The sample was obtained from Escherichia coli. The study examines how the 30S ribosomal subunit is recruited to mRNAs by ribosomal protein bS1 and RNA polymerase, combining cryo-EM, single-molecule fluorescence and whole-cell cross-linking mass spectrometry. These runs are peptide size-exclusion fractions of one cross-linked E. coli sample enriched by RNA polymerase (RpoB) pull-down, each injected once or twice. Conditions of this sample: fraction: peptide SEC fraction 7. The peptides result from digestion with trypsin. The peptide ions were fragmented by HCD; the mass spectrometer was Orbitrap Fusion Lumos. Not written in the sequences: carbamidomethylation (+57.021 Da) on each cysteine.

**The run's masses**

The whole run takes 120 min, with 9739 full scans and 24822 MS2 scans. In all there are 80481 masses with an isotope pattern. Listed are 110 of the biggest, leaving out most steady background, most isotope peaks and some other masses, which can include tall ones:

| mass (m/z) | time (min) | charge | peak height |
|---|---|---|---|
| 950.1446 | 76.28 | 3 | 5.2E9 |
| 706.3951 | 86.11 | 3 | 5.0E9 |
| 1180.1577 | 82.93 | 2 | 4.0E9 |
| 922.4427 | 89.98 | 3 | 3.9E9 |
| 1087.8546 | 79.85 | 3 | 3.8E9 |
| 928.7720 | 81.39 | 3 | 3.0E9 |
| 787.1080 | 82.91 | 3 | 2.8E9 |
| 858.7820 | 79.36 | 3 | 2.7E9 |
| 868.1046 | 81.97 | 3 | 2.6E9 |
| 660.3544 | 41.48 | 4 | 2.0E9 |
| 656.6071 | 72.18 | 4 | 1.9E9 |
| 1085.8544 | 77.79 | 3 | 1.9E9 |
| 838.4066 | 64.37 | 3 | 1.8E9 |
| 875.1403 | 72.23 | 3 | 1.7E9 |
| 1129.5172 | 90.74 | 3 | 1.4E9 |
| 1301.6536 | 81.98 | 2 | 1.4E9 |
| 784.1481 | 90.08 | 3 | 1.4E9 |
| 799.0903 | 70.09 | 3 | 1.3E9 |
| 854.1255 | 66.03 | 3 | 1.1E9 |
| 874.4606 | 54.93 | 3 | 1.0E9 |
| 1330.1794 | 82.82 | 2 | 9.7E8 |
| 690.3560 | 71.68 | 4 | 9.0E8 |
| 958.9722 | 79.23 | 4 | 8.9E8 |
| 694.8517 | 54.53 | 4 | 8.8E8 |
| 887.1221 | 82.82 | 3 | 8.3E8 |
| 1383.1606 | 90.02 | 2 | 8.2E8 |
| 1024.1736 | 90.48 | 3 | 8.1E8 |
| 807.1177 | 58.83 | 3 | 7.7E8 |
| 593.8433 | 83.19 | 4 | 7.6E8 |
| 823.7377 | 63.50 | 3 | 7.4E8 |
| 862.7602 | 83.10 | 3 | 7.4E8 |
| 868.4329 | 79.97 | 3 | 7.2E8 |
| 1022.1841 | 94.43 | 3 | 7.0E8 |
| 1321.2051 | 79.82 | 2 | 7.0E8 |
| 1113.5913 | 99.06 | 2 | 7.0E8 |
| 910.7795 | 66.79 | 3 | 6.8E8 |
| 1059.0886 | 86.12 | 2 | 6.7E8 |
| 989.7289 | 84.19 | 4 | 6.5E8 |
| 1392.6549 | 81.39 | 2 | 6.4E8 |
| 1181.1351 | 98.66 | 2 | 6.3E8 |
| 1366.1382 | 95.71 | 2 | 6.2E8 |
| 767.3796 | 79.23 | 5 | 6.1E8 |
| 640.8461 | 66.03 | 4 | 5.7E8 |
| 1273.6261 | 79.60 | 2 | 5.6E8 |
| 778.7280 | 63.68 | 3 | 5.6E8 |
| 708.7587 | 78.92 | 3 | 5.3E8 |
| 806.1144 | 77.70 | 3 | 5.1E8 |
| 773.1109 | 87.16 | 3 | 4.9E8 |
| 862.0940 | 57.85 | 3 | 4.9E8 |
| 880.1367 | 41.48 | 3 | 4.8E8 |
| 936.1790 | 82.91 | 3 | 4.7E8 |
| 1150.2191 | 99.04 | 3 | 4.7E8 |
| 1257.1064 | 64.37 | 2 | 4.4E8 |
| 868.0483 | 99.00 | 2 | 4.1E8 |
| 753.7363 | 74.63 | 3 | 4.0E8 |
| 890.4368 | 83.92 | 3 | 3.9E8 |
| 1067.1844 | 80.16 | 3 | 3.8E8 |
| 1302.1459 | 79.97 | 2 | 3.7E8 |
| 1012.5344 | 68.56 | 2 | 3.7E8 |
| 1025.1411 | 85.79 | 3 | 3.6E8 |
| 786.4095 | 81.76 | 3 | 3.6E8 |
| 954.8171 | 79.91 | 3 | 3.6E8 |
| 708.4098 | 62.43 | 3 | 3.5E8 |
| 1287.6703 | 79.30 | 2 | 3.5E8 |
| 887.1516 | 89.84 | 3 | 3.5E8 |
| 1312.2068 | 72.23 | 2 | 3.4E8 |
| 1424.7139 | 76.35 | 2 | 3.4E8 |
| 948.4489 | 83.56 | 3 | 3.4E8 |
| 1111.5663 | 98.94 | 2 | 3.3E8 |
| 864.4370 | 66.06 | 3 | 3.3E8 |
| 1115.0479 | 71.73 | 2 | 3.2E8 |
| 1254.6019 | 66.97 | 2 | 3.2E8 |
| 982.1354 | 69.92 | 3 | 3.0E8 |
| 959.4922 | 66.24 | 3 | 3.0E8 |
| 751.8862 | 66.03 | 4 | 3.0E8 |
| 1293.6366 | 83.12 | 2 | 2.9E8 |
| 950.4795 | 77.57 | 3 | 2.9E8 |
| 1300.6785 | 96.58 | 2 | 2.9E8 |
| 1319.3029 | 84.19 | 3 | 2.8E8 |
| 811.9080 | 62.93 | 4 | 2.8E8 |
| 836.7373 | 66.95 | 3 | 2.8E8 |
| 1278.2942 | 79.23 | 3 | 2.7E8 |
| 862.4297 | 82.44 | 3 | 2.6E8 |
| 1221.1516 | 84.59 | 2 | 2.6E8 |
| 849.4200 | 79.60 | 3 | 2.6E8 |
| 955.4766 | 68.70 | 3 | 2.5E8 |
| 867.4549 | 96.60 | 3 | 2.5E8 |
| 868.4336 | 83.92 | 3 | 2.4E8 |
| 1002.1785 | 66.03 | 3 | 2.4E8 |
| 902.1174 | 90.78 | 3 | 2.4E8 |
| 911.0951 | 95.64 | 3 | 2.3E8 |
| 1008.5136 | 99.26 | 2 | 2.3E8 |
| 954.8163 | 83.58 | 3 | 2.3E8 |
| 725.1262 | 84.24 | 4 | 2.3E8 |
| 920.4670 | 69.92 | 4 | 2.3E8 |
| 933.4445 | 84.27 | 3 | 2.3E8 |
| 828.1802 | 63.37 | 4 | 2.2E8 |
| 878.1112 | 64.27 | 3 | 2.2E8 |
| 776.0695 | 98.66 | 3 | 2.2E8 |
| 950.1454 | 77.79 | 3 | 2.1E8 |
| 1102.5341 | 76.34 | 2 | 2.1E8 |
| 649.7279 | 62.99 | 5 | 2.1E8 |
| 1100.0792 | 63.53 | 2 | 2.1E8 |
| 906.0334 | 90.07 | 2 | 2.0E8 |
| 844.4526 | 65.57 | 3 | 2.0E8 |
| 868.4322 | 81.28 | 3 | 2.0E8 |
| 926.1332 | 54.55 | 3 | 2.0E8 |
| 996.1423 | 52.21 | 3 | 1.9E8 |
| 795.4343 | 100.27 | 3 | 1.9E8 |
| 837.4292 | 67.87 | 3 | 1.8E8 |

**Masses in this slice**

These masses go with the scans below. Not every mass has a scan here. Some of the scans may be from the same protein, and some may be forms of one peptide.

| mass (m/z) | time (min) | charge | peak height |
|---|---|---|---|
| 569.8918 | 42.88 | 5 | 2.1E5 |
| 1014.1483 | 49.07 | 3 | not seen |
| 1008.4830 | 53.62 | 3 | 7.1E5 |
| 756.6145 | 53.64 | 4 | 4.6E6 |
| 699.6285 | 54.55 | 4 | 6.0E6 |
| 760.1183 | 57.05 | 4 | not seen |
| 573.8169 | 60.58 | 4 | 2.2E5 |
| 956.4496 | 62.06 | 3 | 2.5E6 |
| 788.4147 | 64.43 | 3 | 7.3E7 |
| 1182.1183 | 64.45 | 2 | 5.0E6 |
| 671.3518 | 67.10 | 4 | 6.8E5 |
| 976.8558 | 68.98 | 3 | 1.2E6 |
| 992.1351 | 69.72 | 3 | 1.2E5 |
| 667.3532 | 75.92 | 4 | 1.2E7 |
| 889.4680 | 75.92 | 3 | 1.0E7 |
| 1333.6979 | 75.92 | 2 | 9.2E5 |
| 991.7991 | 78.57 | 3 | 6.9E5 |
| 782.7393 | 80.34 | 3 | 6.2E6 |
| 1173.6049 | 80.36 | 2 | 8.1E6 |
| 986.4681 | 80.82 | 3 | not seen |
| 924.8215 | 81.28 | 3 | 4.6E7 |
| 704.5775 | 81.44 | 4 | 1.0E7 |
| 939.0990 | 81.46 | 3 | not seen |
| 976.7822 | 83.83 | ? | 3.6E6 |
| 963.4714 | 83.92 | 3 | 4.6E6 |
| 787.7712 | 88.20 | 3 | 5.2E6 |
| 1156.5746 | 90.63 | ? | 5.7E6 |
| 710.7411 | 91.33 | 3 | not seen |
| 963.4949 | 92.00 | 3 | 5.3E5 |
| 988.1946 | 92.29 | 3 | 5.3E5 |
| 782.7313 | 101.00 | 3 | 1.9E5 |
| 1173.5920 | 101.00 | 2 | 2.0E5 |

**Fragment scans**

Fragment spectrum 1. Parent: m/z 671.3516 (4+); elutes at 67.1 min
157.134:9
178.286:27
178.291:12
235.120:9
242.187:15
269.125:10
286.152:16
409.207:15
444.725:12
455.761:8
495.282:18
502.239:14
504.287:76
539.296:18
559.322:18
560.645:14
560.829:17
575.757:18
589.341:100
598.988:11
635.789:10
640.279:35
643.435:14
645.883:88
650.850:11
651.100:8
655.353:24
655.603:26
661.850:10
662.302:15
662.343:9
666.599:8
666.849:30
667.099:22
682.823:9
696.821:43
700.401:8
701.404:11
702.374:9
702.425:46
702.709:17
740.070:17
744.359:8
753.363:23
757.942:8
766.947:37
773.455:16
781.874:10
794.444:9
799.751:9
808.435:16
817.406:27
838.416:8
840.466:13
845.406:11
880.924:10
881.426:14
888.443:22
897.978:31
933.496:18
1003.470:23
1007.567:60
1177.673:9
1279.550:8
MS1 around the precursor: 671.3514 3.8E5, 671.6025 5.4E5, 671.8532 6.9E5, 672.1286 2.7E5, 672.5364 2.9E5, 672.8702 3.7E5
Fragment ions:
235.120: internal-PH
269.125: b(2)-NH3
286.152: b(2)
409.207: b(7) 2+
444.725: b(8) 2+
455.761: y(8) 2+
495.282: y(9)-H2O 2+
502.239: b(9) 2+
504.287: y(9) 2+
539.296: b(5)
559.322: y(5)
560.645: y(15) 3+
560.829: y(10) 2+
575.757: b(10) 2+
589.341: y(11) 2+
598.988: y(16) 3+
640.279: b(11) 2+
645.883: y(12) 2+
655.353: prec-CH4SO 4+
655.603: prec-CH4SO 4+ isotope
666.849: prec-H2O 4+
667.099: prec-NH3 4+
696.821: b(12) 2+
702.425: y(13) 2+
744.359: b(13)-H2O 2+
753.363: b(13) 2+
757.942: y(14)-H2O 2+
766.947: y(14) 2+
773.455: y(7)
781.874: b(14) 2+
799.751: y(22) 3+
817.406: b(7)
838.416: b(15) 2+
840.466: y(15) 2+
888.443: b(8)
897.978: y(16) 2+
933.496: y(17) 2+
1003.470: b(9)
1007.567: y(9)
1177.673: y(11)
1279.550: b(11)
Candidate: ERPGVMFADM[+15.9949]ELIGIPHTIVLGDR (confident)
From: Proline--tRNA ligase (proS, P16659)

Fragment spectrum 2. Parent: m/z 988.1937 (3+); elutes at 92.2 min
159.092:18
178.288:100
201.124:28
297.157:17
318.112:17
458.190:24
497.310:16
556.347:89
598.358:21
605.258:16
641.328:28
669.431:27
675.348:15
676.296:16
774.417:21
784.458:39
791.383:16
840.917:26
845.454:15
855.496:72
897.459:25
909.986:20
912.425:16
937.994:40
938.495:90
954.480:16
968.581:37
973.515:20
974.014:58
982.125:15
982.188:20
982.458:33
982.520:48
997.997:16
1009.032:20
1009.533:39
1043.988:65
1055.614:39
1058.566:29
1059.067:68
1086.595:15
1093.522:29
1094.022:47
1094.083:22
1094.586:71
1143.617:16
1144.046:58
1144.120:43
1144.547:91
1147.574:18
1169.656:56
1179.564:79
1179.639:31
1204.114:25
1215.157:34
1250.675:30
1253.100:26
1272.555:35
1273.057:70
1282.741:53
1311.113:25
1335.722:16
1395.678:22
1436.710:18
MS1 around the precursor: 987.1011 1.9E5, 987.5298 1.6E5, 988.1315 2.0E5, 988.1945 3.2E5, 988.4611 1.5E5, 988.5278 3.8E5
Fragment ions:
159.092: imm(W)
297.157: internal-PQA
497.310: b(5)
556.347: y(5)
598.358: b(6)
669.431: y(6)
784.458: y(7)
791.383: b(15) 2+
840.917: b(16) 2+
855.496: y(8)
897.459: b(17) 2+
954.480: b(18) 2+
968.581: y(9)
982.188: prec-H2O 3+
982.520: prec-NH3 3+
997.997: b(19) 2+
1055.614: y(10)
1147.574: b(22) 2+
1169.656: y(11)
1204.114: b(23) 2+
1282.741: y(12)
1395.678: b(14)
Candidate: TGKPITPEAENAADWVLNSLADLPQAIK (probable)
From: D-glycero-beta-D-manno-heptose-1,7-bisphosphate 7-phosphatase (gmhB, P63229)

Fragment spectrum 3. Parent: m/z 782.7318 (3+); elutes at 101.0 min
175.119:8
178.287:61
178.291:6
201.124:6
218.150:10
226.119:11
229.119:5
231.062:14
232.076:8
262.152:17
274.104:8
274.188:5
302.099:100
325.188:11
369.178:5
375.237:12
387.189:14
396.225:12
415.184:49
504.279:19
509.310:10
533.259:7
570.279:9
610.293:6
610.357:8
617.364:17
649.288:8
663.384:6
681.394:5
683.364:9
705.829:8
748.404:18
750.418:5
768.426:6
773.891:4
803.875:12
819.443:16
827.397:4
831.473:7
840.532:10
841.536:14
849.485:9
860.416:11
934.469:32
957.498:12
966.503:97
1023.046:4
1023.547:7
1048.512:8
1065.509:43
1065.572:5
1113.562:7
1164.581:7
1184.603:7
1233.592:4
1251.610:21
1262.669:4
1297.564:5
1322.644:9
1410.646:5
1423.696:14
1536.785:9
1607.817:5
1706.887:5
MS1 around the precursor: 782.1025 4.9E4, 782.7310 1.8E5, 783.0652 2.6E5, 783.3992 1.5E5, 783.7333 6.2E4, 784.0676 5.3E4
Fragment ions:
175.119: y(1)
201.124: internal-LS
226.119: internal-PQ
231.062: b(2)
262.152: y(2)
274.104: a(3)
302.099: b(3)
325.188: internal-PQV
375.237: y(3)
387.189: a(4)
396.225: internal-PQVA
415.184: b(4)
504.279: y(4)
509.310: internal-PQVAL
533.259: y(9) 2+
610.357: internal-PQVALT
617.364: y(5)
748.404: y(6)
819.443: y(7)
934.469: y(8)
957.498: y(18)-H2O 2+
966.503: y(18) 2+
1023.046: y(19) 2+
1023.547: y(19) 2+ isotope
1065.509: y(9)
1164.581: y(10)
1233.592: y(11)-H2O
1251.610: y(11)
1322.644: y(12)
1423.696: y(13)
1536.785: y(14)
1607.817: y(15)
1706.887: y(16)
Candidate: DDAIPQVALTASVMDAMLELSR (confident)
From: Arabinose 5-phosphate isomerase GutQ (gutQ, Q8X4S5)

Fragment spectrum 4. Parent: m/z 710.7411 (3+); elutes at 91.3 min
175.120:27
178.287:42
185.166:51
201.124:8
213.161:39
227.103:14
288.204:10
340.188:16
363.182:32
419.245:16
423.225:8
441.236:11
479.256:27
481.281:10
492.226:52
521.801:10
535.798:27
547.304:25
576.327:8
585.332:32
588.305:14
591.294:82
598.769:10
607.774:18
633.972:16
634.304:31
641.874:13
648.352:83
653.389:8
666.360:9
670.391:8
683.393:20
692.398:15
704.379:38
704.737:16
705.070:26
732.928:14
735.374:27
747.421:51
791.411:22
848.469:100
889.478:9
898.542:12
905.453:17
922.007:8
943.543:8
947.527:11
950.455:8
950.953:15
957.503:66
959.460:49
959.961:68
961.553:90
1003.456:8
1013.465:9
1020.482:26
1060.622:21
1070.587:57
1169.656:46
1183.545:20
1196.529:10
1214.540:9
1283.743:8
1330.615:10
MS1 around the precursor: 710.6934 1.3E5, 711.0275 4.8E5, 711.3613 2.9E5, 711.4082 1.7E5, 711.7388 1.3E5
Fragment ions:
175.120: y(1)
201.124: internal-TV
288.204: y(2)
419.245: y(3)
479.256: b(9) 2+
481.281: y(8) 2+
535.798: b(10) 2+
547.304: y(4)
576.327: b(11)-H2O 2+
585.332: b(11) 2+
641.874: b(12) 2+
648.352: y(5)
670.391: b(6)
683.393: b(13)-H2O 2+
692.398: b(13) 2+
704.737: prec-H2O 3+
705.070: prec-NH3 3+
732.928: b(14)-H2O 2+
747.421: y(6)
848.469: y(7)
922.007: b(17) 2+
943.543: y(8)-H2O
957.503: b(9)
961.553: y(8)
1060.622: y(9)
1070.587: b(10)
1169.656: b(11)
Candidate: LREGITATDLVLTVTQMLR (confident)
From: Aconitate hydratase A (acnA, P25516)
Apparently also in the isolation window: IVPELTFFYDNSLVEGMR, charge 3, m/z 710.69; its peaks: b(2) 213.161, y(3) 363.182, y(4) 492.226, y(5) 591.294, b(6) 653.389, y(6) 704.379, y(7) 791.411, y(8) 905.453, b(8) 947.527, y(9) 1020.482, y(10) 1183.545, y(11) 1330.615

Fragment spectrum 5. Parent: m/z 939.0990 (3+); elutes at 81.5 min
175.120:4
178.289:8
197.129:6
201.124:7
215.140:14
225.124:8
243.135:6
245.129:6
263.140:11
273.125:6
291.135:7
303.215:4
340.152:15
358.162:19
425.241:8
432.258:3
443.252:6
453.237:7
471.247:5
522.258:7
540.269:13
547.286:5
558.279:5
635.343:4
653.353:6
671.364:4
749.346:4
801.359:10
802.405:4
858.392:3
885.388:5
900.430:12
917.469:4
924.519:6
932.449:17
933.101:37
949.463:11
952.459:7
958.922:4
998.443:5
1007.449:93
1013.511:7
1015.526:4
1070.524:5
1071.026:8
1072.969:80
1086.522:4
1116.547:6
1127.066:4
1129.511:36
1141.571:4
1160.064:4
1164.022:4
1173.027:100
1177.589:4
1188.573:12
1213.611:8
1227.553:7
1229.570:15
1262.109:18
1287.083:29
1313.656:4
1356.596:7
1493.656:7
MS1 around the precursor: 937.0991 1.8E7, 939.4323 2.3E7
Fragment ions:
175.120: y(1)
201.124: internal-IS
215.140: a(2)
225.124: b(2)-H2O
243.135: b(2)
245.129: internal-PF
303.215: y(2)
340.152: b(3)-H2O
358.162: b(3)
432.258: y(3)
443.252: a(4)
453.237: b(4)-H2O
471.247: b(4)
540.269: b(5)-H2O
547.286: y(4)
558.279: b(5)
653.353: b(6)-H2O
671.364: b(6)
749.346: y(6)
802.405: b(7)
858.392: y(21) 3+
885.388: y(14) 2+
933.101: prec-H2O 3+
949.463: y(8)
958.922: y(15) 2+
998.443: y(16)-H2O 2+
1007.449: y(16) 2+
1072.969: y(17) 2+
1129.511: y(18) 2+
1164.022: y(19)-H2O 2+
1173.027: y(19) 2+
1227.553: y(10)
1229.570: y(20) 2+
1287.083: y(21) 2+
1356.596: y(11)
1493.656: y(12)
Candidate: ELDISIMPFFEHEYDSLSDDEKR (confident)
From: FAD assembly factor SdhE (sdhE, P64561)

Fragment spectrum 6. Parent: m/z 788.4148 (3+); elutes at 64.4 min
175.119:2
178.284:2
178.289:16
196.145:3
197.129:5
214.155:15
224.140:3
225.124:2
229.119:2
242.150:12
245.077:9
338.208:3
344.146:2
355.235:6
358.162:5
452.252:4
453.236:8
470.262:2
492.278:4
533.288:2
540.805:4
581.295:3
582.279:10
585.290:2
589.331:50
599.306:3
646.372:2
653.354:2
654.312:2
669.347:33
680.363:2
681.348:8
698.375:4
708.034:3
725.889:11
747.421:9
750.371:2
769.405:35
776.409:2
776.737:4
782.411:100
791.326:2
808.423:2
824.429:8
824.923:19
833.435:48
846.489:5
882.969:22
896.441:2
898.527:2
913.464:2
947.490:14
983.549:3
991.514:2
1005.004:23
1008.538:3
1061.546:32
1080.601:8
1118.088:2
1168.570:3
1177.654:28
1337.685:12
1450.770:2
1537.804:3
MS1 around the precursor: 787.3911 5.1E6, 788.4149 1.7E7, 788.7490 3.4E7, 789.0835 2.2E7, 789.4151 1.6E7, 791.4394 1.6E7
Fragment ions:
175.119: y(1)
214.155: a(2)
224.140: b(2)-H2O
225.124: b(2)-NH3
229.119: internal-LD
242.150: b(2)
245.077: internal-DE
338.208: b(3)-NH3
344.146: internal-DEV
355.235: b(3)
358.162: internal-LDE
452.252: b(4)-H2O
453.236: b(4)-NH3
470.262: b(4)
492.278: y(8) 2+
533.288: y(4)
540.805: y(9) 2+
581.295: b(5)-H2O
582.279: b(5)-NH3
589.331: y(10) 2+
599.306: b(5)
646.372: y(5)
669.347: y(11) 2+
680.363: b(6)-H2O
681.348: b(6)-NH3
698.375: b(6)
708.034: y(18) 3+
725.889: y(12) 2+
747.421: y(6)
750.371: b(13)-H2O 2+
769.405: y(13) 2+
782.411: prec-H2O 3+
808.423: b(7)-H2O
824.429: y(14)-H2O 2+
824.923: y(14)-NH3 2+
833.435: y(14) 2+
846.489: y(7)
882.969: y(15) 2+
896.441: b(8)-NH3
913.464: b(8)
947.490: y(16) 2+
983.549: y(8)
1005.004: y(17) 2+
1008.538: b(9)-H2O
1061.546: y(18) 2+
1080.601: y(9)
1118.088: y(19) 2+
1168.570: b(10)-H2O
1177.654: y(10)
1337.685: y(11)
1450.770: y(12)
1537.804: y(13)
Candidate: QLLDEVQSICPPHVTIMQVR (confident)
From: UTP--glucose-1-phosphate uridylyltransferase (galU, P0AEP5)

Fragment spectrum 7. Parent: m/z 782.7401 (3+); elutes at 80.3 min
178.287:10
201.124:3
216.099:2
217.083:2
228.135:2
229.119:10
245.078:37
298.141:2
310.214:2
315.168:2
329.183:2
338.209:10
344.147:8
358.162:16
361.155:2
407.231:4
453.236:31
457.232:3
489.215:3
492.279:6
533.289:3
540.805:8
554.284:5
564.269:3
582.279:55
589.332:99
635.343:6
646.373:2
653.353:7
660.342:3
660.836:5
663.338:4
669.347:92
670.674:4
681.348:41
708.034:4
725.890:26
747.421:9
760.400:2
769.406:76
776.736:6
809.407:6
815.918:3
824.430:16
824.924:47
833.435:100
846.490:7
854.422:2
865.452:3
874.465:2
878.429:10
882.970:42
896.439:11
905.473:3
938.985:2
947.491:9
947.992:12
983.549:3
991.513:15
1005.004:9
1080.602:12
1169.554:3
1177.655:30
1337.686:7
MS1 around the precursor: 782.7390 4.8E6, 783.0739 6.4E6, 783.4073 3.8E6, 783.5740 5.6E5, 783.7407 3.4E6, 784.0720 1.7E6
Against scan 6, this peptide measures about 17.02 Da lighter. The peaks in common include scan 6's y(11) 2+, y(12) 2+, y(13) 2+, y(14) 2+, y(15) 2+, y(16) 2+, y(17) 2+ and y(18) 3+. Moved by the same mass: that scan's b(3) to 338.209, b(4) to 453.236, b(5) to 582.279, b(6) to 681.348, b(8) to 896.439.
Fragment ions:
201.124: internal-SI
216.099: internal-QS
217.083: internal-DE-CO
228.135: internal-VQ
229.119: internal-LD
245.078: internal-DE
310.214: a(3)
315.168: internal-VQS
329.183: internal-QSI
338.209: b(3)
344.147: internal-DEV
358.162: internal-LDE
361.155: internal-SIC
453.236: b(4)
457.232: internal-LDEV
489.215: internal-QSIC
492.279: y(8) 2+
533.289: y(4)
540.805: y(9) 2+
554.284: a(5)
564.269: b(5)-H2O
582.279: b(5)
589.332: y(10) 2+
646.373: y(5)
653.353: a(6)
660.342: y(11)-H2O 2+
660.836: y(11)-NH3 2+
663.338: b(6)-H2O
669.347: y(11) 2+
681.348: b(6)
708.034: y(18) 3+
725.890: y(12) 2+
747.421: y(6)
760.400: y(13)-H2O 2+
769.406: y(13) 2+
776.736: prec-H2O 3+
809.407: b(7)
824.430: y(14)-H2O 2+
824.924: y(14)-NH3 2+
833.435: y(14) 2+
846.490: y(7)
874.465: y(15)-NH3 2+
878.429: b(8)-H2O
882.970: y(15) 2+
896.439: b(8)
938.985: y(16)-NH3 2+
947.491: y(16) 2+
947.992: y(16) 2+ isotope
983.549: y(8)
991.513: b(9)-H2O
1005.004: y(17) 2+
1080.602: y(9)
1169.554: b(10)
1177.655: y(10)
1337.686: y(11)
Candidate: [-17.0265]-QLLDEVQSICPPHVTIMQVR (confident)
From: UTP--glucose-1-phosphate uridylyltransferase (galU, P0AEP5)

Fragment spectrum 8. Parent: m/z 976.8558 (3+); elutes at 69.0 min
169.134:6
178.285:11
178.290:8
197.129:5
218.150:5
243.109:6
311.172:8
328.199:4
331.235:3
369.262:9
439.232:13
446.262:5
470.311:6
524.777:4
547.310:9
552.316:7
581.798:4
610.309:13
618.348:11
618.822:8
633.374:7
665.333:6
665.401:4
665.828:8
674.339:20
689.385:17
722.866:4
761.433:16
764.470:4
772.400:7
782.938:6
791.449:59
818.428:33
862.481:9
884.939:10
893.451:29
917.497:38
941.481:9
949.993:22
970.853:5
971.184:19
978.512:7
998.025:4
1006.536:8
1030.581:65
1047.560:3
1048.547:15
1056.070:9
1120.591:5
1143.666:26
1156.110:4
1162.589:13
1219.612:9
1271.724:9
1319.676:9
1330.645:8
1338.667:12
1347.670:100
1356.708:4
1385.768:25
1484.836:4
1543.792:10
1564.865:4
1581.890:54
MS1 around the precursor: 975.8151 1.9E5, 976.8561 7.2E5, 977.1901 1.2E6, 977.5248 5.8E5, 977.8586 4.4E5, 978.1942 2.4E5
Fragment ions:
169.134: internal-PV-CO
197.129: internal-PV
218.150: y(2)
243.109: internal-NQ
311.172: internal-PVN
331.235: y(3)
369.262: b(3)
439.232: internal-QPVN
446.262: y(4)
470.311: b(4)
524.777: b(9) 2+
547.310: y(5)
552.316: internal-PVNQI
581.798: b(10) 2+
610.309: b(11) 2+
618.348: y(6)
633.374: b(5)
665.333: b(12)-H2O 2+
665.401: internal-PVNQIL
665.828: b(12)-NH3 2+
674.339: b(12) 2+
689.385: y(7)
722.866: b(13) 2+
761.433: b(6)
772.400: b(14) 2+
782.938: y(15)-NH3 2+
791.449: y(15) 2+
818.428: y(8)
862.481: b(7)
884.939: b(16)-NH3 2+
893.451: b(16) 2+
917.497: y(9)
941.481: b(17)-NH3 2+
949.993: b(17) 2+
970.853: prec-H2O 3+
971.184: prec-NH3 3+
998.025: b(18)-NH3 2+
1006.536: b(18) 2+
1030.581: y(10)
1047.560: b(19)-NH3 2+
1048.547: b(9)
1056.070: b(19) 2+
1120.591: b(20) 2+
1143.666: y(11)
1156.110: b(21) 2+
1162.589: b(10)
1219.612: b(11)
1271.724: y(12)
1319.676: a(12)
1330.645: b(12)-NH3
1347.670: b(12)
1385.768: y(13)
1484.836: y(14)
1543.792: b(14)
1564.865: y(15)-NH3
1581.890: y(15)
Candidate: RLVTYQTDANGQPVNQILVEAATDIAK (confident)
From: Succinate--CoA ligase [ADP-forming] subunit beta (sucC, P0A838)

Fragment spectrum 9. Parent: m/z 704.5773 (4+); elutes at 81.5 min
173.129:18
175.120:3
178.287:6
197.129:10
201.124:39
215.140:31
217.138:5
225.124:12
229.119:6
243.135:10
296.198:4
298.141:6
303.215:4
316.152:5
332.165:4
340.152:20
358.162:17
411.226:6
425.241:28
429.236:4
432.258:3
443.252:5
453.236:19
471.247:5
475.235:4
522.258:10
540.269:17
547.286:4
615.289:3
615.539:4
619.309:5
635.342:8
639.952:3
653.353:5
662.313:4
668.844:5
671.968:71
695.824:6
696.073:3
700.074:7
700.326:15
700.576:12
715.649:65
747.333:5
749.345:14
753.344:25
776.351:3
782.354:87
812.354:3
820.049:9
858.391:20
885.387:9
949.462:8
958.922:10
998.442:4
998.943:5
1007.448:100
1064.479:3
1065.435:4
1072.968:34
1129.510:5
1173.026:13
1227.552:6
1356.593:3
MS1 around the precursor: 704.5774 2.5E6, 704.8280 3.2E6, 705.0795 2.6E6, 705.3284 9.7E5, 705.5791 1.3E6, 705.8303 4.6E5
The same neutral mass as scan 5, in a different charge state and at about the same time. The peaks in common include scan 5's y(11), y(14) 2+, y(15) 2+, y(16) 2+, y(17) 2+, y(18) 2+, y(19) 2+ and y(21) 3+.
Fragment ions:
173.129: internal-IS-CO
175.120: y(1)
201.124: internal-IS
215.140: a(2)
225.124: b(2)-H2O
229.119: internal-LD
243.135: b(2)
298.141: internal-DIS-H2O
303.215: y(2)
316.152: internal-DIS
332.165: internal-SIM
340.152: b(3)-H2O
358.162: b(3)
429.236: internal-LDIS
432.258: y(3)
443.252: a(4)
453.236: b(4)-H2O
471.247: b(4)
475.235: y(8) 2+
540.269: b(5)-H2O
547.286: y(4)
615.289: y(20) 4+
615.539: y(20) 4+ isotope
653.353: b(6)-H2O
662.313: y(5)
671.968: y(16) 3+
700.074: prec-H2O 4+
700.326: prec-NH3 4+
700.576: prec-NH3 4+ isotope
715.649: y(17) 3+
747.333: y(12) 2+
749.345: y(6)
753.344: y(18) 3+
782.354: y(19) 3+
820.049: y(20) 3+
858.391: y(21) 3+
885.387: y(14) 2+
949.462: y(8)
958.922: y(15) 2+
998.442: y(16)-H2O 2+
998.943: y(16)-NH3 2+
1007.448: y(16) 2+
1072.968: y(17) 2+
1129.510: y(18) 2+
1173.026: y(19) 2+
1227.552: y(10)
1356.593: y(11)
Candidate: ELDISIMPFFEHEYDSLSDDEKR (confident)
From: FAD assembly factor SdhE (sdhE, P64561)

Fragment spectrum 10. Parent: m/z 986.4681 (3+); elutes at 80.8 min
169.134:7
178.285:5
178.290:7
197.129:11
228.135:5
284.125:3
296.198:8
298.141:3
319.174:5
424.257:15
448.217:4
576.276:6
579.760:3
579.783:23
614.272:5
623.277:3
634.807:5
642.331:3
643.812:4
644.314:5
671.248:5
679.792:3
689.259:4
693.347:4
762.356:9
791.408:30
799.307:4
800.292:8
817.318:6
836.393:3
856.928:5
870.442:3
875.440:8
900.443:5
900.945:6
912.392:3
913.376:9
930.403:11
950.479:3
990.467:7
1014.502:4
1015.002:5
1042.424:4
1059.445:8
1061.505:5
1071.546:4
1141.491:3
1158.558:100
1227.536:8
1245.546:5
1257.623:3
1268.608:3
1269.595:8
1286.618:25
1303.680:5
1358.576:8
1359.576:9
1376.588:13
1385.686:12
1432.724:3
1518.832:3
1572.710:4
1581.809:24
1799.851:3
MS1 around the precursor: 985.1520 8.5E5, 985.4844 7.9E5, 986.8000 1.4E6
Fragment ions:
169.134: internal-PV-CO
197.129: internal-PV
228.135: internal-VQ
284.125: internal-PAD
296.198: internal-PVV
319.174: y(3)
424.257: internal-PVVQ
448.217: y(4)
576.276: y(5)
579.783: y(10) 2+
634.807: y(11)-H2O 2+
643.812: y(11) 2+
644.314: y(11) 2+ isotope
671.248: b(6)-H2O
689.259: b(6)
693.347: y(12) 2+
762.356: y(6)
791.408: y(14) 2+
799.307: b(8)-H2O
800.292: b(8)-NH3
817.318: b(8)
856.928: y(15) 2+
875.440: y(7)
900.443: y(16) 2+
900.945: y(16) 2+ isotope
912.392: b(9)-H2O
913.376: b(9)-NH3
930.403: b(9)
990.467: y(8)
1014.502: y(18) 2+
1015.002: y(18) 2+ isotope
1042.424: b(10)-NH3
1059.445: b(10)
1061.505: y(9)
1141.491: b(11)-NH3
1158.558: y(10)
1227.536: b(12)-H2O
1245.546: b(12)
1268.608: y(11)-H2O
1269.595: y(11)-NH3
1286.618: y(11)
1358.576: b(13)-H2O
1359.576: b(13)-H2O isotope
1376.588: b(13)
1385.686: y(12)
1572.710: b(15)
1581.809: y(14)
1799.851: b(17)
Candidate: EEMNNAGAIEVSMPVVQPADLWQESGR (confident)
From: Proline--tRNA ligase (proS, P16659)

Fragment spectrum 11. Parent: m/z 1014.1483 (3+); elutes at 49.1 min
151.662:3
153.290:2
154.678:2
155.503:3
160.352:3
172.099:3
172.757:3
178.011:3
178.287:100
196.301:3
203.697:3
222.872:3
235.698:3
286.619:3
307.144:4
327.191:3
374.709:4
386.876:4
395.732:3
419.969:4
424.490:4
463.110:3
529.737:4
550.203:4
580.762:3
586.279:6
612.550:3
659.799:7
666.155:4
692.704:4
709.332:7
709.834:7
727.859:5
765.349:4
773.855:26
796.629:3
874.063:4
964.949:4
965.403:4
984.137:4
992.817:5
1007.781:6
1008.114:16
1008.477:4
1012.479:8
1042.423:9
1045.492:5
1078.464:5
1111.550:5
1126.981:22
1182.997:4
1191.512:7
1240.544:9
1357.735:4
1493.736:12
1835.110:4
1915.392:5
Fragment ions:
307.144: y(2)
529.737: b(9) 2+
586.279: b(10) 2+
659.799: b(11) 2+
709.332: b(12) 2+
709.834: b(12) 2+ isotope
773.855: b(13) 2+
964.949: b(17) 2+
1012.479: y(9)
1111.550: y(10)
1493.736: y(14)
Candidate: RFDETGHSQIM[+15.9949]VEPVADVTAYGVVDCK via the M+1 peak (probable)
From: UTP--glucose-1-phosphate uridylyltransferase (galU, P0AEP5)

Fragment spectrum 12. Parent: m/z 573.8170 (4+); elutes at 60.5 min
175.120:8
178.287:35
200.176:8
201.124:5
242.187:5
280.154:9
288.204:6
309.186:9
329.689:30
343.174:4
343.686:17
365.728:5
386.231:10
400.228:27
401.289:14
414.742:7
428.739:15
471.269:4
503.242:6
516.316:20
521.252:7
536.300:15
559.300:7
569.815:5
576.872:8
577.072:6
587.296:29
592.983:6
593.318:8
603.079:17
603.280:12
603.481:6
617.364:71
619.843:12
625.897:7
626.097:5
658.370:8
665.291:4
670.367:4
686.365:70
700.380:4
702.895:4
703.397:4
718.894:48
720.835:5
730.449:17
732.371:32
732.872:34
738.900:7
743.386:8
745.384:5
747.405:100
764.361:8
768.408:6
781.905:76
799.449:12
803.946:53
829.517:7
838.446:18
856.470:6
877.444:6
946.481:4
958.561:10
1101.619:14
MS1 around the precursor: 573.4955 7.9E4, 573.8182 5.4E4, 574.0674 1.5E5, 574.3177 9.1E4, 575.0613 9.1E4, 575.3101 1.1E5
Fragment ions:
175.120: y(1)
288.204: y(2)
309.186: y(5) 2+
343.174: b(3)
343.686: b(6) 2+
365.728: y(6) 2+
400.228: b(7) 2+
401.289: y(3)
428.739: b(8) 2+
471.269: y(8)-NH3 2+
516.316: y(4)
536.300: y(14) 3+
559.300: b(15) 3+
587.296: b(5)
592.983: b(16) 3+
593.318: b(16) 3+ isotope
617.364: y(5)
619.843: y(10) 2+
658.370: a(6)
670.367: y(11) 2+
686.365: b(6)
718.894: y(12) 2+
730.449: y(6)
732.371: b(13) 2+
732.872: b(13) 2+ isotope
747.405: y(13) 2+
781.905: b(14) 2+
799.449: b(7)
803.946: y(14) 2+
829.517: y(7)
838.446: b(15) 2+
856.470: b(8)
946.481: b(17) 2+
958.561: y(8)
1101.619: y(9)
Candidate: GERPFVLGPTHE[+14.0157]EVITDLIR (likely); GERPFVLGPTHEE[+14.0157]VITDLIR (unlikely)
Positional isomers that this scan does not fully resolve.
From: Proline--tRNA ligase (proS, P16659)

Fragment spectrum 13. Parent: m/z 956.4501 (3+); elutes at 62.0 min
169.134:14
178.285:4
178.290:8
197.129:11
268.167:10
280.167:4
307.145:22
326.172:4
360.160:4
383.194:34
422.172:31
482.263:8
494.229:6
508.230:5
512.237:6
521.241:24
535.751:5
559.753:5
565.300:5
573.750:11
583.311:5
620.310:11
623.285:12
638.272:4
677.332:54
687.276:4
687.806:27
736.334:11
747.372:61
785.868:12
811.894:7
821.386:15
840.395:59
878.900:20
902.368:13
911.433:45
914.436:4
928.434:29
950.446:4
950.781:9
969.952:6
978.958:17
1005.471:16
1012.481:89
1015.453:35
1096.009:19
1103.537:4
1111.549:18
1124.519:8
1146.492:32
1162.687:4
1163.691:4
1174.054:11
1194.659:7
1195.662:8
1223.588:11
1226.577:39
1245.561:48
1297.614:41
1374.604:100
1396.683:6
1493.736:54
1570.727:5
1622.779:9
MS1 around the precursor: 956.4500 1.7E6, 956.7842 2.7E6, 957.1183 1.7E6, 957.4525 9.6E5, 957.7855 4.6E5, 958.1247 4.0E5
Fragment ions:
169.134: internal-PV-CO
197.129: internal-PV
268.167: internal-PVA
307.145: y(2)
326.172: internal-VEP
360.160: internal-MVE
383.194: internal-PVAD
422.172: y(3)
482.263: internal-PVADV
508.230: b(9) 2+
521.241: y(4)
573.750: b(10) 2+
583.311: internal-PVADVT
620.310: y(5)
623.285: b(11) 2+
677.332: y(6)
687.276: b(6)
687.806: b(12) 2+
736.334: b(13) 2+
747.372: y(14) 2+
785.868: b(14) 2+
811.894: y(15) 2+
821.386: b(15) 2+
840.395: y(7)
878.900: b(16) 2+
902.368: b(8)
911.433: y(8)
928.434: b(17) 2+
950.446: prec-H2O 3+
950.781: prec-NH3 3+
969.952: b(18)-H2O 2+
978.958: b(18) 2+
1005.471: b(19)-H2O 2+
1012.481: y(9)
1015.453: b(9)
1096.009: b(20) 2+
1111.549: y(10)
1124.519: b(21) 2+
1146.492: b(10)
1174.054: b(22) 2+
1223.588: b(23) 2+
1226.577: y(11)
1245.561: b(11)
1297.614: y(12)
1374.604: b(12)
1396.683: y(13)
1493.736: y(14)
1570.727: b(14)
1622.779: y(15)
Candidate: FDETGHSQIMVEPVADVTAYGVVDCK (confident)
From: UTP--glucose-1-phosphate uridylyltransferase (galU, P0AEP5)

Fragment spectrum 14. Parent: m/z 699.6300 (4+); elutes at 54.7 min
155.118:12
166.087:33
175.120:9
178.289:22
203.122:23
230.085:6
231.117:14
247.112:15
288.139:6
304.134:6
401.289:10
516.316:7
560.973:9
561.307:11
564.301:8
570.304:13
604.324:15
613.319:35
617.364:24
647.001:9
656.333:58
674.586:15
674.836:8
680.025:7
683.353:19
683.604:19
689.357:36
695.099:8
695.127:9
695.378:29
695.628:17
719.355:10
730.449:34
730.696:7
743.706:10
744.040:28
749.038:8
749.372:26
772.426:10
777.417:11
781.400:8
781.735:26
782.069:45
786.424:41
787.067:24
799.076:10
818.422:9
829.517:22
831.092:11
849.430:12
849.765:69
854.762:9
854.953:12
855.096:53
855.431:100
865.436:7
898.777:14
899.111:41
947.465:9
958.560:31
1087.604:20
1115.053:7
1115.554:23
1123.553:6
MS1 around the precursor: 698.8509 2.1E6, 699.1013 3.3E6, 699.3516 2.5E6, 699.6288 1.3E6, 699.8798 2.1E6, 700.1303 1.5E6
Fragment ions:
175.120: y(1)
401.289: y(3)
516.316: y(4)
570.304: b(15) 3+
604.324: y(10)-NH3 2+
613.319: b(16) 3+
617.364: y(5)
656.333: b(17) 3+
689.357: b(18) 3+
695.127: prec-H2O 4+
695.378: prec-NH3 4+
695.628: prec-NH3 4+ isotope
730.449: y(6)
777.417: b(14)-H2O 2+
786.424: b(14) 2+
799.076: b(21) 3+
829.517: y(7)
854.953: b(15) 2+
958.560: y(8)
1087.604: y(9)
Candidate: FVDRGERPFVLGPTHEEVITDLIR (probable)
From: Proline--tRNA ligase (proS, P16659)
Apparently also in the isolation window: VM[+15.9949]GFIGGTSDRPAPISDKEVDAIMNR, charge 4, m/z 698.85; its peaks: b(2) 247.112, b(3) 304.134, y(6) 719.355, y(7) 818.422, y(8) 947.465

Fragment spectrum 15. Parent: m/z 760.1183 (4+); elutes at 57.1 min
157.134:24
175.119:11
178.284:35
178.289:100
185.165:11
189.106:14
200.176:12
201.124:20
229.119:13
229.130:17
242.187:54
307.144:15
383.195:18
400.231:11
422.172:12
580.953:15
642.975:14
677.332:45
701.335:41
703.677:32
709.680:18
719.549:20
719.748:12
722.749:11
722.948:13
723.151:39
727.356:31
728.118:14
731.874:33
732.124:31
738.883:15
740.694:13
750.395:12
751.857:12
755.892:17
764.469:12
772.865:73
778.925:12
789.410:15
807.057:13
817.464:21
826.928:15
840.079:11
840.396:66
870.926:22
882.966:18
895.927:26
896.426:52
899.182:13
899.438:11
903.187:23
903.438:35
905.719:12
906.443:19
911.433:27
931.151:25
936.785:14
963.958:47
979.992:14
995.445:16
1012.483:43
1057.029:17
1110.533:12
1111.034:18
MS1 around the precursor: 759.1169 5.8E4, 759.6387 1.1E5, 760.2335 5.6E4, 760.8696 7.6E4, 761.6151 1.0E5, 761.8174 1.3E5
Fragment ions:
307.144: y(2)
383.195: internal-PVAD
422.172: y(3)
580.953: b(15) 3+
642.975: b(17) 3+
677.332: y(6)
701.335: b(12) 2+
709.680: b(19) 3+
772.865: b(13) 2+
840.396: y(7)
870.926: b(15) 2+
906.443: b(16) 2+
911.433: y(8)
963.958: b(17) 2+
1012.483: y(9)
Candidate: RFDETGHSQIMVE[+14.0157]PVADVTAYGVVDCK (unlikely)
From: UTP--glucose-1-phosphate uridylyltransferase (galU, P0AEP5), if the peptide is right

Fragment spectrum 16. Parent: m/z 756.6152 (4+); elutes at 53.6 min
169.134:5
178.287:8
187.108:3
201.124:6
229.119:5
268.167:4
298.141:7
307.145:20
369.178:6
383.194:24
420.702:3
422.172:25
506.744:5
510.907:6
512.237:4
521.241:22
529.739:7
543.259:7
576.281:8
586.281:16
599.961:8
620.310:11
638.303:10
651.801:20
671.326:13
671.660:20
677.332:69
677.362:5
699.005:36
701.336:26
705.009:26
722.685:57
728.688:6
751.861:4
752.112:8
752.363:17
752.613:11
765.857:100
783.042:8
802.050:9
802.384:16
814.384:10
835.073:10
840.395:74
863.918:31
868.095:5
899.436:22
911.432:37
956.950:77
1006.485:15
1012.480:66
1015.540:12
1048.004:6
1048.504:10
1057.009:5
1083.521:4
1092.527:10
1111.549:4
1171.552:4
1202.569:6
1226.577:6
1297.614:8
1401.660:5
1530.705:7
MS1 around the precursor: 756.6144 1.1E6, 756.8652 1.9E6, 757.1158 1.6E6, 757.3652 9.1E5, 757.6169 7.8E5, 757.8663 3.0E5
Compared with scan 13, the neutral mass is about 156.10 Da heavier. Recurring here: that scan's y(5), y(6), y(7), y(8), y(9), y(10), y(11) and y(12). Shifted by that mass, divided by the ion's charge: scan 13's b(9) to 1171.552 (b(10) here), b(9) 2+ to 586.281 (b(10) 2+ here), b(10) 2+ to 651.801 (b(11) 2+ here), b(11) to 1401.660 (b(12) here), b(11) 2+ to 701.336 (b(12) 2+ here).
Fragment ions:
201.124: internal-VT
229.119: internal-VE
268.167: internal-PVA
307.145: y(2)
383.194: internal-PVAD
420.702: y(7) 2+
422.172: y(3)
506.744: y(9) 2+
510.907: b(13) 3+
521.241: y(4)
529.739: b(9) 2+
543.259: b(14) 3+
576.281: b(15) 3+
586.281: b(10) 2+
599.961: b(16) 3+
620.310: y(5)
638.303: b(17) 3+
651.801: b(11) 2+
671.326: b(18) 3+
671.660: b(18) 3+ isotope
677.332: y(6)
701.336: b(12) 2+
705.009: b(19) 3+
728.688: b(20) 3+
752.112: prec-H2O 4+
752.363: prec-NH3 4+
752.613: prec-NH3 4+ isotope
765.857: b(13) 2+
783.042: b(21) 3+
802.050: b(22) 3+
802.384: b(22) 3+ isotope
814.384: b(14) 2+
835.073: b(23) 3+
840.395: y(7)
863.918: b(15) 2+
868.095: b(24) 3+
899.436: b(16) 2+
911.432: y(8)
956.950: b(17) 2+
1006.485: b(18) 2+
1012.480: y(9)
1048.004: b(19)-H2O 2+
1048.504: b(19)-NH3 2+
1057.009: b(19) 2+
1083.521: b(20)-H2O 2+
1092.527: b(20) 2+
1111.549: y(10)
1171.552: b(10)
1202.569: b(22) 2+
1226.577: y(11)
1297.614: y(12)
1401.660: b(12)
1530.705: b(13)
Candidate: RFDETGHSQIMVEPVADVTAYGVVDCK (confident)
From: UTP--glucose-1-phosphate uridylyltransferase (galU, P0AEP5)

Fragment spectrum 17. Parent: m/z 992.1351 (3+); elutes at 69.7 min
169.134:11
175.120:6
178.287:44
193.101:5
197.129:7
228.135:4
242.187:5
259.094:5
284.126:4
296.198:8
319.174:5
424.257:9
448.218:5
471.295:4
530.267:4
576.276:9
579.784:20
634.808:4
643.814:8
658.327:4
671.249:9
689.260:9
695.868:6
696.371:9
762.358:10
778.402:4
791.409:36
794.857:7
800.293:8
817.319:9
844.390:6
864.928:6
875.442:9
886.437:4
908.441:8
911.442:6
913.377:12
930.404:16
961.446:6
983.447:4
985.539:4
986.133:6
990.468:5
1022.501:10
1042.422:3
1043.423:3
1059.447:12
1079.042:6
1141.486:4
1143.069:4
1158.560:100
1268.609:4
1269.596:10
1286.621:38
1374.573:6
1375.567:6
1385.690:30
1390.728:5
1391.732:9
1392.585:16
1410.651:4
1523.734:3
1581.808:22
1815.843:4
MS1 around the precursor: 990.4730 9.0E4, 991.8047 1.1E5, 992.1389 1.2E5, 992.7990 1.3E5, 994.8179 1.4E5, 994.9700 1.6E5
Fragment ions:
169.134: internal-PV-CO
175.120: y(1)
197.129: internal-PV
228.135: internal-VQ
259.094: b(2)
284.126: internal-PAD
296.198: internal-PVV
319.174: y(3)
424.257: internal-PVVQ
448.218: y(4)
576.276: y(5)
579.784: y(10) 2+
634.808: y(11)-H2O 2+
643.814: y(11) 2+
671.249: b(6)-H2O
689.260: b(6)
762.358: y(6)
791.409: y(14) 2+
800.293: b(8)-NH3
817.319: b(8)
864.928: y(15) 2+
875.442: y(7)
908.441: y(16) 2+
913.377: b(9)-NH3
930.404: b(9)
986.133: prec-NH3 3+
990.468: y(8)
1022.501: y(18) 2+
1042.422: b(10)-NH3
1043.423: b(10)-NH3 isotope
1059.447: b(10)
1079.042: y(19) 2+
1141.486: b(11)-NH3
1143.069: y(21) 2+
1158.560: y(10)
1268.609: y(11)-H2O
1269.596: y(11)-NH3
1286.621: y(11)
1374.573: b(13)-H2O
1375.567: b(13)-NH3
1385.690: y(12)
1392.585: b(13)
1581.808: y(14)
1815.843: b(17)
Candidate: EEMNNAGAIEVSM[+15.9949]PVVQPADLWQESGR via the M+1 peak (confident)
From: Proline--tRNA ligase (proS, P16659)

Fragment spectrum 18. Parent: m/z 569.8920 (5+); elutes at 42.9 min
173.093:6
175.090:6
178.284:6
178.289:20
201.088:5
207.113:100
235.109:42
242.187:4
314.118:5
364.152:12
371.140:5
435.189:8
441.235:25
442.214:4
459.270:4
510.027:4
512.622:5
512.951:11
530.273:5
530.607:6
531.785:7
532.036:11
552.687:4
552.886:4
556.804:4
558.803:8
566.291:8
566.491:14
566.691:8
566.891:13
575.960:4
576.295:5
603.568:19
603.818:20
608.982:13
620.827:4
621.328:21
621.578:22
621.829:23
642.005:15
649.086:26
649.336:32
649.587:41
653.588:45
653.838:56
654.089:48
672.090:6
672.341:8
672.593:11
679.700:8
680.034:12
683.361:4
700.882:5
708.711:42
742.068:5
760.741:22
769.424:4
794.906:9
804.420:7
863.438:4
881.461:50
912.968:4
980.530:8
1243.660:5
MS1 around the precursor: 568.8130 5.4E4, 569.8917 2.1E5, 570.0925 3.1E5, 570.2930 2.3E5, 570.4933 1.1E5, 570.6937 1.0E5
Fragment ions:
173.093: internal-EA-CO
201.088: internal-EA
207.113: a(2)
235.109: b(2)
364.152: b(3)
435.189: b(4)
441.235: y(8) 2+
459.270: y(4)
530.273: y(14) 3+
530.607: y(14) 3+ isotope
566.291: prec-H2O 5+
566.491: prec-NH3 5+
566.691: prec-NH3 5+ isotope
566.891: prec-NH3 5+ 2nd isotope
575.960: y(15) 3+
576.295: y(15) 3+ isotope
608.982: y(16) 3+
620.827: y(11) 2+
642.005: y(17) 3+
679.700: y(18) 3+
680.034: y(18) 3+ isotope
683.361: y(6)
708.711: y(19) 3+
760.741: y(21) 3+
794.906: y(14) 2+
804.420: y(22) 3+
863.438: y(15) 2+
881.461: y(8)
912.968: y(16) 2+
980.530: y(9)
Candidate: SFEAMGVSLVVHPHNPYVPTSHANVR (confident)
From: Oxygen-dependent coproporphyrinogen-III oxidase (hemF, Q8XBI4)

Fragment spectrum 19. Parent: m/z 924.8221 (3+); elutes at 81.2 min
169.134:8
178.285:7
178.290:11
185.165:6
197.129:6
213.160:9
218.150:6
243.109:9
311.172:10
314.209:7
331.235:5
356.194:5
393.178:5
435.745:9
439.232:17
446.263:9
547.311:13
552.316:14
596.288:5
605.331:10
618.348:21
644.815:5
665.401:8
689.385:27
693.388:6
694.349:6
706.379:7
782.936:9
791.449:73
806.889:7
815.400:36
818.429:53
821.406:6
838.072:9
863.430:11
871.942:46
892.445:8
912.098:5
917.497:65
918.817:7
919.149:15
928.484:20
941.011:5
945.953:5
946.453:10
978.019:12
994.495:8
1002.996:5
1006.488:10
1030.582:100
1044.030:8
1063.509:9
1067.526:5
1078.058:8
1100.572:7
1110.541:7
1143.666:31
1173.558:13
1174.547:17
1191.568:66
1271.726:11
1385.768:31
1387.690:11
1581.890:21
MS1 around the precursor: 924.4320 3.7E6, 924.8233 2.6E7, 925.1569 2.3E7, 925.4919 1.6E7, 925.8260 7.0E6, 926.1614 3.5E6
Relative to scan 8, the neutral mass is about 156.10 Da lighter. The peaks in common include scan 8's y(8), y(9), y(10), y(11), y(12), y(13), y(15) and y(15) 2+. Shifted by that mass: scan 8's b(3) to 213.160 (b(2) here), b(4) to 314.209 (b(3) here), b(6) to 605.331 (b(5) here), b(7) to 706.379 (b(6) here), b(9) to 892.445 (b(8) here).
Fragment ions:
169.134: internal-PV-CO
185.165: a(2)
197.129: internal-PV
213.160: b(2)
218.150: y(2)
243.109: internal-NQ
311.172: internal-PVN
314.209: b(3)
331.235: y(3)
356.194: internal-NQI
393.178: internal-TYQ
439.232: internal-QPVN
446.263: y(4)
547.311: y(5)
552.316: internal-PVNQI
605.331: b(5)
618.348: y(6)
665.401: internal-PVNQIL
689.385: y(7)
693.388: y(13) 2+
706.379: b(6)
782.936: y(15)-NH3 2+
791.449: y(15) 2+
818.429: y(8)
821.406: b(7)
892.445: b(8)
917.497: y(9)
918.817: prec-H2O 3+
919.149: prec-NH3 3+
941.011: y(18) 2+
1006.488: b(9)
1030.582: y(10)
1063.509: b(10)
1143.666: y(11)
1173.558: b(11)-H2O
1174.547: b(11)-NH3
1191.568: b(11)
1271.726: y(12)
1385.768: y(13)
1387.690: b(13)
1581.890: y(15)
Candidate: LVTYQTDANGQPVNQILVEAATDIAK (confident)
From: Succinate--CoA ligase [ADP-forming] subunit beta (sucC, P0A838)

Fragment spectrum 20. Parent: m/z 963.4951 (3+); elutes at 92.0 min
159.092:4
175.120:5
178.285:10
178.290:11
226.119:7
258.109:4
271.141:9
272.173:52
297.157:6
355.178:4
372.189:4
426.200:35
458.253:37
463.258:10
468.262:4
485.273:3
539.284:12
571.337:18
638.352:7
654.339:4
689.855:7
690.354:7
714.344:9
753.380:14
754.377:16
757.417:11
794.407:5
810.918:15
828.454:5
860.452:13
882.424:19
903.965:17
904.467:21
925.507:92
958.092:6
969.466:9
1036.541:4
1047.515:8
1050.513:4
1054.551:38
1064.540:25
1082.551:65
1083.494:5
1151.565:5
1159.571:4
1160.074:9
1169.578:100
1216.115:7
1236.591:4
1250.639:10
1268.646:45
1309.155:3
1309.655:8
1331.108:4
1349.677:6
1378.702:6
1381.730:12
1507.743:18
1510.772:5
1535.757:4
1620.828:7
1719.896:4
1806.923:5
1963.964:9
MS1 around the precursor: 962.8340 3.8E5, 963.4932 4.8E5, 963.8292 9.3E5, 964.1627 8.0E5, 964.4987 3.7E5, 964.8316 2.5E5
Fragment ions:
159.092: imm(W)
175.120: y(1)
226.119: internal-PAG
258.109: internal-GAE
271.141: b(3)
272.173: y(2)
297.157: internal-PAGA
355.178: internal-PAW
372.189: b(4)
426.200: internal-PAGAE
458.253: y(3)
463.258: y(7) 2+
468.262: internal-PAWL
485.273: b(5)
539.284: internal-PAGAEL
571.337: y(4)
654.339: internal-PAWLW
714.344: b(7)
757.417: y(5)
810.918: y(14)-H2O 2+
828.454: y(6)
903.965: y(16) 2+
904.467: y(16) 2+ isotope
925.507: y(7)
969.466: b(10)
1036.541: y(8)-H2O
1054.551: y(8)
1064.540: b(11)-H2O
1082.551: b(11)
1151.565: y(9)-H2O
1169.578: y(9)
1250.639: b(13)
1268.646: y(10)
1378.702: b(15)
1381.730: y(11)
1507.743: b(16)
1510.772: y(12)
1620.828: b(17)
1719.896: b(18)
1806.923: y(16)
1963.964: b(20)
Candidate: NGVTLNDGPTLPAGAELVDEPAWLWPR (confident)
From: Ribosomal large subunit pseudouridine synthase E (rluE, Q8X724)

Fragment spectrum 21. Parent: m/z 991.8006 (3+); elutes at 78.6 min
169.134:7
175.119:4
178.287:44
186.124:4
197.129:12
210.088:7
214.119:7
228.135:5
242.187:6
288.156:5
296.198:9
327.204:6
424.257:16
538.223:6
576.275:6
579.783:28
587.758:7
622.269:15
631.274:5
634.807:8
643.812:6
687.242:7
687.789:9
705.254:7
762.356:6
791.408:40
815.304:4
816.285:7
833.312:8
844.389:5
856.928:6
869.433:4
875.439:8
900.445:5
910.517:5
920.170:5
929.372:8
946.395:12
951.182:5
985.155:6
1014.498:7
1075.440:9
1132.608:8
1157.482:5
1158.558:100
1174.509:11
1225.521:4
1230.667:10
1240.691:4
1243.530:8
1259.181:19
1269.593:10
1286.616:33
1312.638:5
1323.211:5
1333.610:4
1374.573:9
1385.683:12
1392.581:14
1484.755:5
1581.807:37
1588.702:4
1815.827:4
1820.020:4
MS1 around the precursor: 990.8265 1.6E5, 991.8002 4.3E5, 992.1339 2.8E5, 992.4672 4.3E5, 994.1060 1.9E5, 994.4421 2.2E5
Compared with scan 10, this peptide measures about 16.00 Da heavier. The peaks in common include scan 10's y(11), y(11) 2+, y(12), y(14), y(14) 2+, y(15) 2+, y(16) 2+ and y(18) 2+. Shifted by that mass: scan 10's b(6) to 705.254, b(8) to 833.312, b(9) to 946.395, b(10) to 1075.440, b(13) to 1392.581.
Fragment ions:
169.134: internal-PV-CO
175.119: y(1)
197.129: internal-PV
228.135: internal-VQ
296.198: internal-PVV
327.204: internal-VVQ
424.257: internal-PVVQ
576.275: y(5)
579.783: y(10) 2+
634.807: y(11)-H2O 2+
643.812: y(11) 2+
687.242: b(6)-H2O
705.254: b(6)
762.356: y(6)
791.408: y(14) 2+
815.304: b(8)-H2O
816.285: b(8)-NH3
833.312: b(8)
856.928: y(15) 2+
875.439: y(7)
900.445: y(16) 2+
929.372: b(9)-NH3
946.395: b(9)
1014.498: y(18) 2+
1075.440: b(10)
1157.482: b(11)-NH3
1158.558: y(10)
1174.509: b(11)
1243.530: b(12)-H2O
1269.593: y(11)-NH3
1286.616: y(11)
1374.573: b(13)-H2O
1385.683: y(12)
1392.581: b(13)
1484.755: y(13)
1581.807: y(14)
1588.702: b(15)
1815.827: b(17)
Candidate: EEM[+15.9949]NNAGAIEVSMPVVQPADLWQESGR (confident)
From: Proline--tRNA ligase (proS, P16659)

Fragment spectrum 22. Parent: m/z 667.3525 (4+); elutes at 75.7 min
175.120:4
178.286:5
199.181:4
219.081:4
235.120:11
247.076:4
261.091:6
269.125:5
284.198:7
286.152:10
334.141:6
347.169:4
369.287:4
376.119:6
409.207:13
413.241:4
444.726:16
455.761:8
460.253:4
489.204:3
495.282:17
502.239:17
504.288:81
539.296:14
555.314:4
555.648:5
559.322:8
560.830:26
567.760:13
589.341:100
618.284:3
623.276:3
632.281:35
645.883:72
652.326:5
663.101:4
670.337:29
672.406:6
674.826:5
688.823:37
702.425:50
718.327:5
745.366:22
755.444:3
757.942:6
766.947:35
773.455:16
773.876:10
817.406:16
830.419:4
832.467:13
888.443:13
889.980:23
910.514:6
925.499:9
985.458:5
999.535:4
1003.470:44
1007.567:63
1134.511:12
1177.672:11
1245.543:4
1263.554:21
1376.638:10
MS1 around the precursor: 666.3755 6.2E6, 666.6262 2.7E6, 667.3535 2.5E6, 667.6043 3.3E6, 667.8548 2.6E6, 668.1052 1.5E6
Relative to scan 1, this peptide measures about 16.00 Da lighter. Shared peaks include scan 1's y(9), y(9) 2+, y(10) 2+, y(11), y(11) 2+, y(12) 2+, y(13) 2+ and y(14) 2+. Shifted by that mass, divided by the ion's charge: that scan's b(10) 2+ to 567.760, b(11) to 1263.554, b(11) 2+ to 632.281, b(12) 2+ to 688.823, b(13) 2+ to 745.366.
Fragment ions:
175.120: y(1)
219.081: internal-DM-CO
235.120: internal-PH
247.076: internal-DM
261.091: internal-ME
269.125: b(2)-NH3
284.198: internal-LIG
286.152: b(2)
334.141: internal-FAD
347.169: y(3)
376.119: internal-DME
409.207: b(7) 2+
413.241: internal-ELIG
444.726: b(8) 2+
455.761: y(8) 2+
460.253: y(4)
489.204: internal-DMEL
495.282: y(9)-H2O 2+
502.239: b(9) 2+
504.288: y(9) 2+
539.296: b(5)
555.314: y(15) 3+
555.648: y(15) 3+ isotope
559.322: y(5)
560.830: y(10) 2+
567.760: b(10) 2+
589.341: y(11) 2+
623.276: b(11)-H2O 2+
632.281: b(11) 2+
645.883: y(12) 2+
652.326: b(6)-H2O
663.101: prec-NH3 4+
670.337: b(6)
672.406: y(6)
688.823: b(12) 2+
702.425: y(13) 2+
745.366: b(13) 2+
755.444: y(7)-H2O
757.942: y(14)-H2O 2+
766.947: y(14) 2+
773.455: y(7)
773.876: b(14) 2+
817.406: b(7)
830.419: b(15) 2+
832.467: y(15) 2+
888.443: b(8)
889.980: y(16) 2+
910.514: y(8)
925.499: y(17) 2+
985.458: b(9)-H2O
1003.470: b(9)
1007.567: y(9)
1134.511: b(10)
1177.672: y(11)
1245.543: b(11)-H2O
1263.554: b(11)
1376.638: b(12)
Candidate: ERPGVMFADMELIGIPHTIVLGDR (confident)
From: Proline--tRNA ligase (proS, P16659)

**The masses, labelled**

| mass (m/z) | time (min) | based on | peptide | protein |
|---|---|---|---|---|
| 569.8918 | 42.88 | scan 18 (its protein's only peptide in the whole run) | SFEAMGVSLVVHPHNPYVPTSHANVR | hemF (rests on one peptide) |
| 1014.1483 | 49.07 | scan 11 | RFDETGHSQIM[+15.9949]VEPVADVTAYGVVDCK via the M+1 peak | galU |
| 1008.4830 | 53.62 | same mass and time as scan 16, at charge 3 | RFDETGHSQIMVEPVADVTAYGVVDCK | galU |
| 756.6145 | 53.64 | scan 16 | RFDETGHSQIMVEPVADVTAYGVVDCK | galU |
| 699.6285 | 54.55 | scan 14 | FVDRGERPFVLGPTHEEVITDLIR | proS |
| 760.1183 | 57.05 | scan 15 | RFDETGHSQIMVE[+14.0157]PVADVTAYGVVDCK (only a guess) | galU, if the peptide is right |
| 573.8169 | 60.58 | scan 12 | GERPFVLGPTHE[+14.0157]EVITDLIR (site uncertain) | proS |
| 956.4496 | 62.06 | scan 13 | FDETGHSQIMVEPVADVTAYGVVDCK | galU |
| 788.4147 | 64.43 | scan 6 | QLLDEVQSICPPHVTIMQVR | galU |
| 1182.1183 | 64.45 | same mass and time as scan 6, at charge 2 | QLLDEVQSICPPHVTIMQVR | galU |
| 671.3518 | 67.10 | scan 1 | ERPGVMFADM[+15.9949]ELIGIPHTIVLGDR | proS |
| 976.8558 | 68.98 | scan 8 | RLVTYQTDANGQPVNQILVEAATDIAK | sucC |
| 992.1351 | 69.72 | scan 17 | EEMNNAGAIEVSM[+15.9949]PVVQPADLWQESGR via the M+1 peak | proS |
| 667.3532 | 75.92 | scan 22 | ERPGVMFADMELIGIPHTIVLGDR | proS |
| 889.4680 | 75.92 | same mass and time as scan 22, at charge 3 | ERPGVMFADMELIGIPHTIVLGDR | proS |
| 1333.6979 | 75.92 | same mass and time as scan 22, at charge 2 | ERPGVMFADMELIGIPHTIVLGDR | proS |
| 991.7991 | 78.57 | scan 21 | EEM[+15.9949]NNAGAIEVSMPVVQPADLWQESGR | proS |
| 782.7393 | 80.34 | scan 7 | [-17.0265]-QLLDEVQSICPPHVTIMQVR | galU |
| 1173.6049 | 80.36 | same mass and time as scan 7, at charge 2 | [-17.0265]-QLLDEVQSICPPHVTIMQVR | galU |
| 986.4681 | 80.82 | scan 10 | EEMNNAGAIEVSMPVVQPADLWQESGR | proS |
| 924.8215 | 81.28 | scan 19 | LVTYQTDANGQPVNQILVEAATDIAK | sucC |
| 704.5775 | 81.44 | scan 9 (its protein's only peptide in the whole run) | ELDISIMPFFEHEYDSLSDDEKR | sdhE (rests on one peptide) |
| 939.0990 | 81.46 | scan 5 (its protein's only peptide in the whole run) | ELDISIMPFFEHEYDSLSDDEKR | sdhE (rests on one peptide) |
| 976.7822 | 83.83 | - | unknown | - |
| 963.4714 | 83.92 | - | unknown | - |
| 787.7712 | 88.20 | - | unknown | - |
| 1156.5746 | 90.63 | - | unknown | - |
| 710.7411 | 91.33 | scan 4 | LREGITATDLVLTVTQMLR | acnA |
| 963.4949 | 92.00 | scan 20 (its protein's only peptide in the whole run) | NGVTLNDGPTLPAGAELVDEPAWLWPR | rluE (rests on one peptide) |
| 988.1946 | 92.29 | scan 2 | TGKPITPEAENAADWVLNSLADLPQAIK | gmhB |
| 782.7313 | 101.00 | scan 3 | DDAIPQVALTASVMDAMLELSR | gutQ |
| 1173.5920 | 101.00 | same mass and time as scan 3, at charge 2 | DDAIPQVALTASVMDAMLELSR | gutQ |

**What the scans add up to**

- Scans 1, 10, 12, 14, 17, 21 and 22: 4 peptides of Proline--tRNA ligase (proS, P16659). These scans cover residues 59-85, 96-119 and 514-537 of its 572 residues.
- Scans 6, 7, 11, 13 and 16: 3 peptides of UTP--glucose-1-phosphate uridylyltransferase (galU, P0AEP5). These scans cover residues 89-108 and 158-184 of its 302 residues. Scan 15 may belong here too.
- Scans 8 and 19: 2 peptides of Succinate--CoA ligase [ADP-forming] subunit beta (sucC, P0A838). These scans cover residues 80-106 of its 388 residues.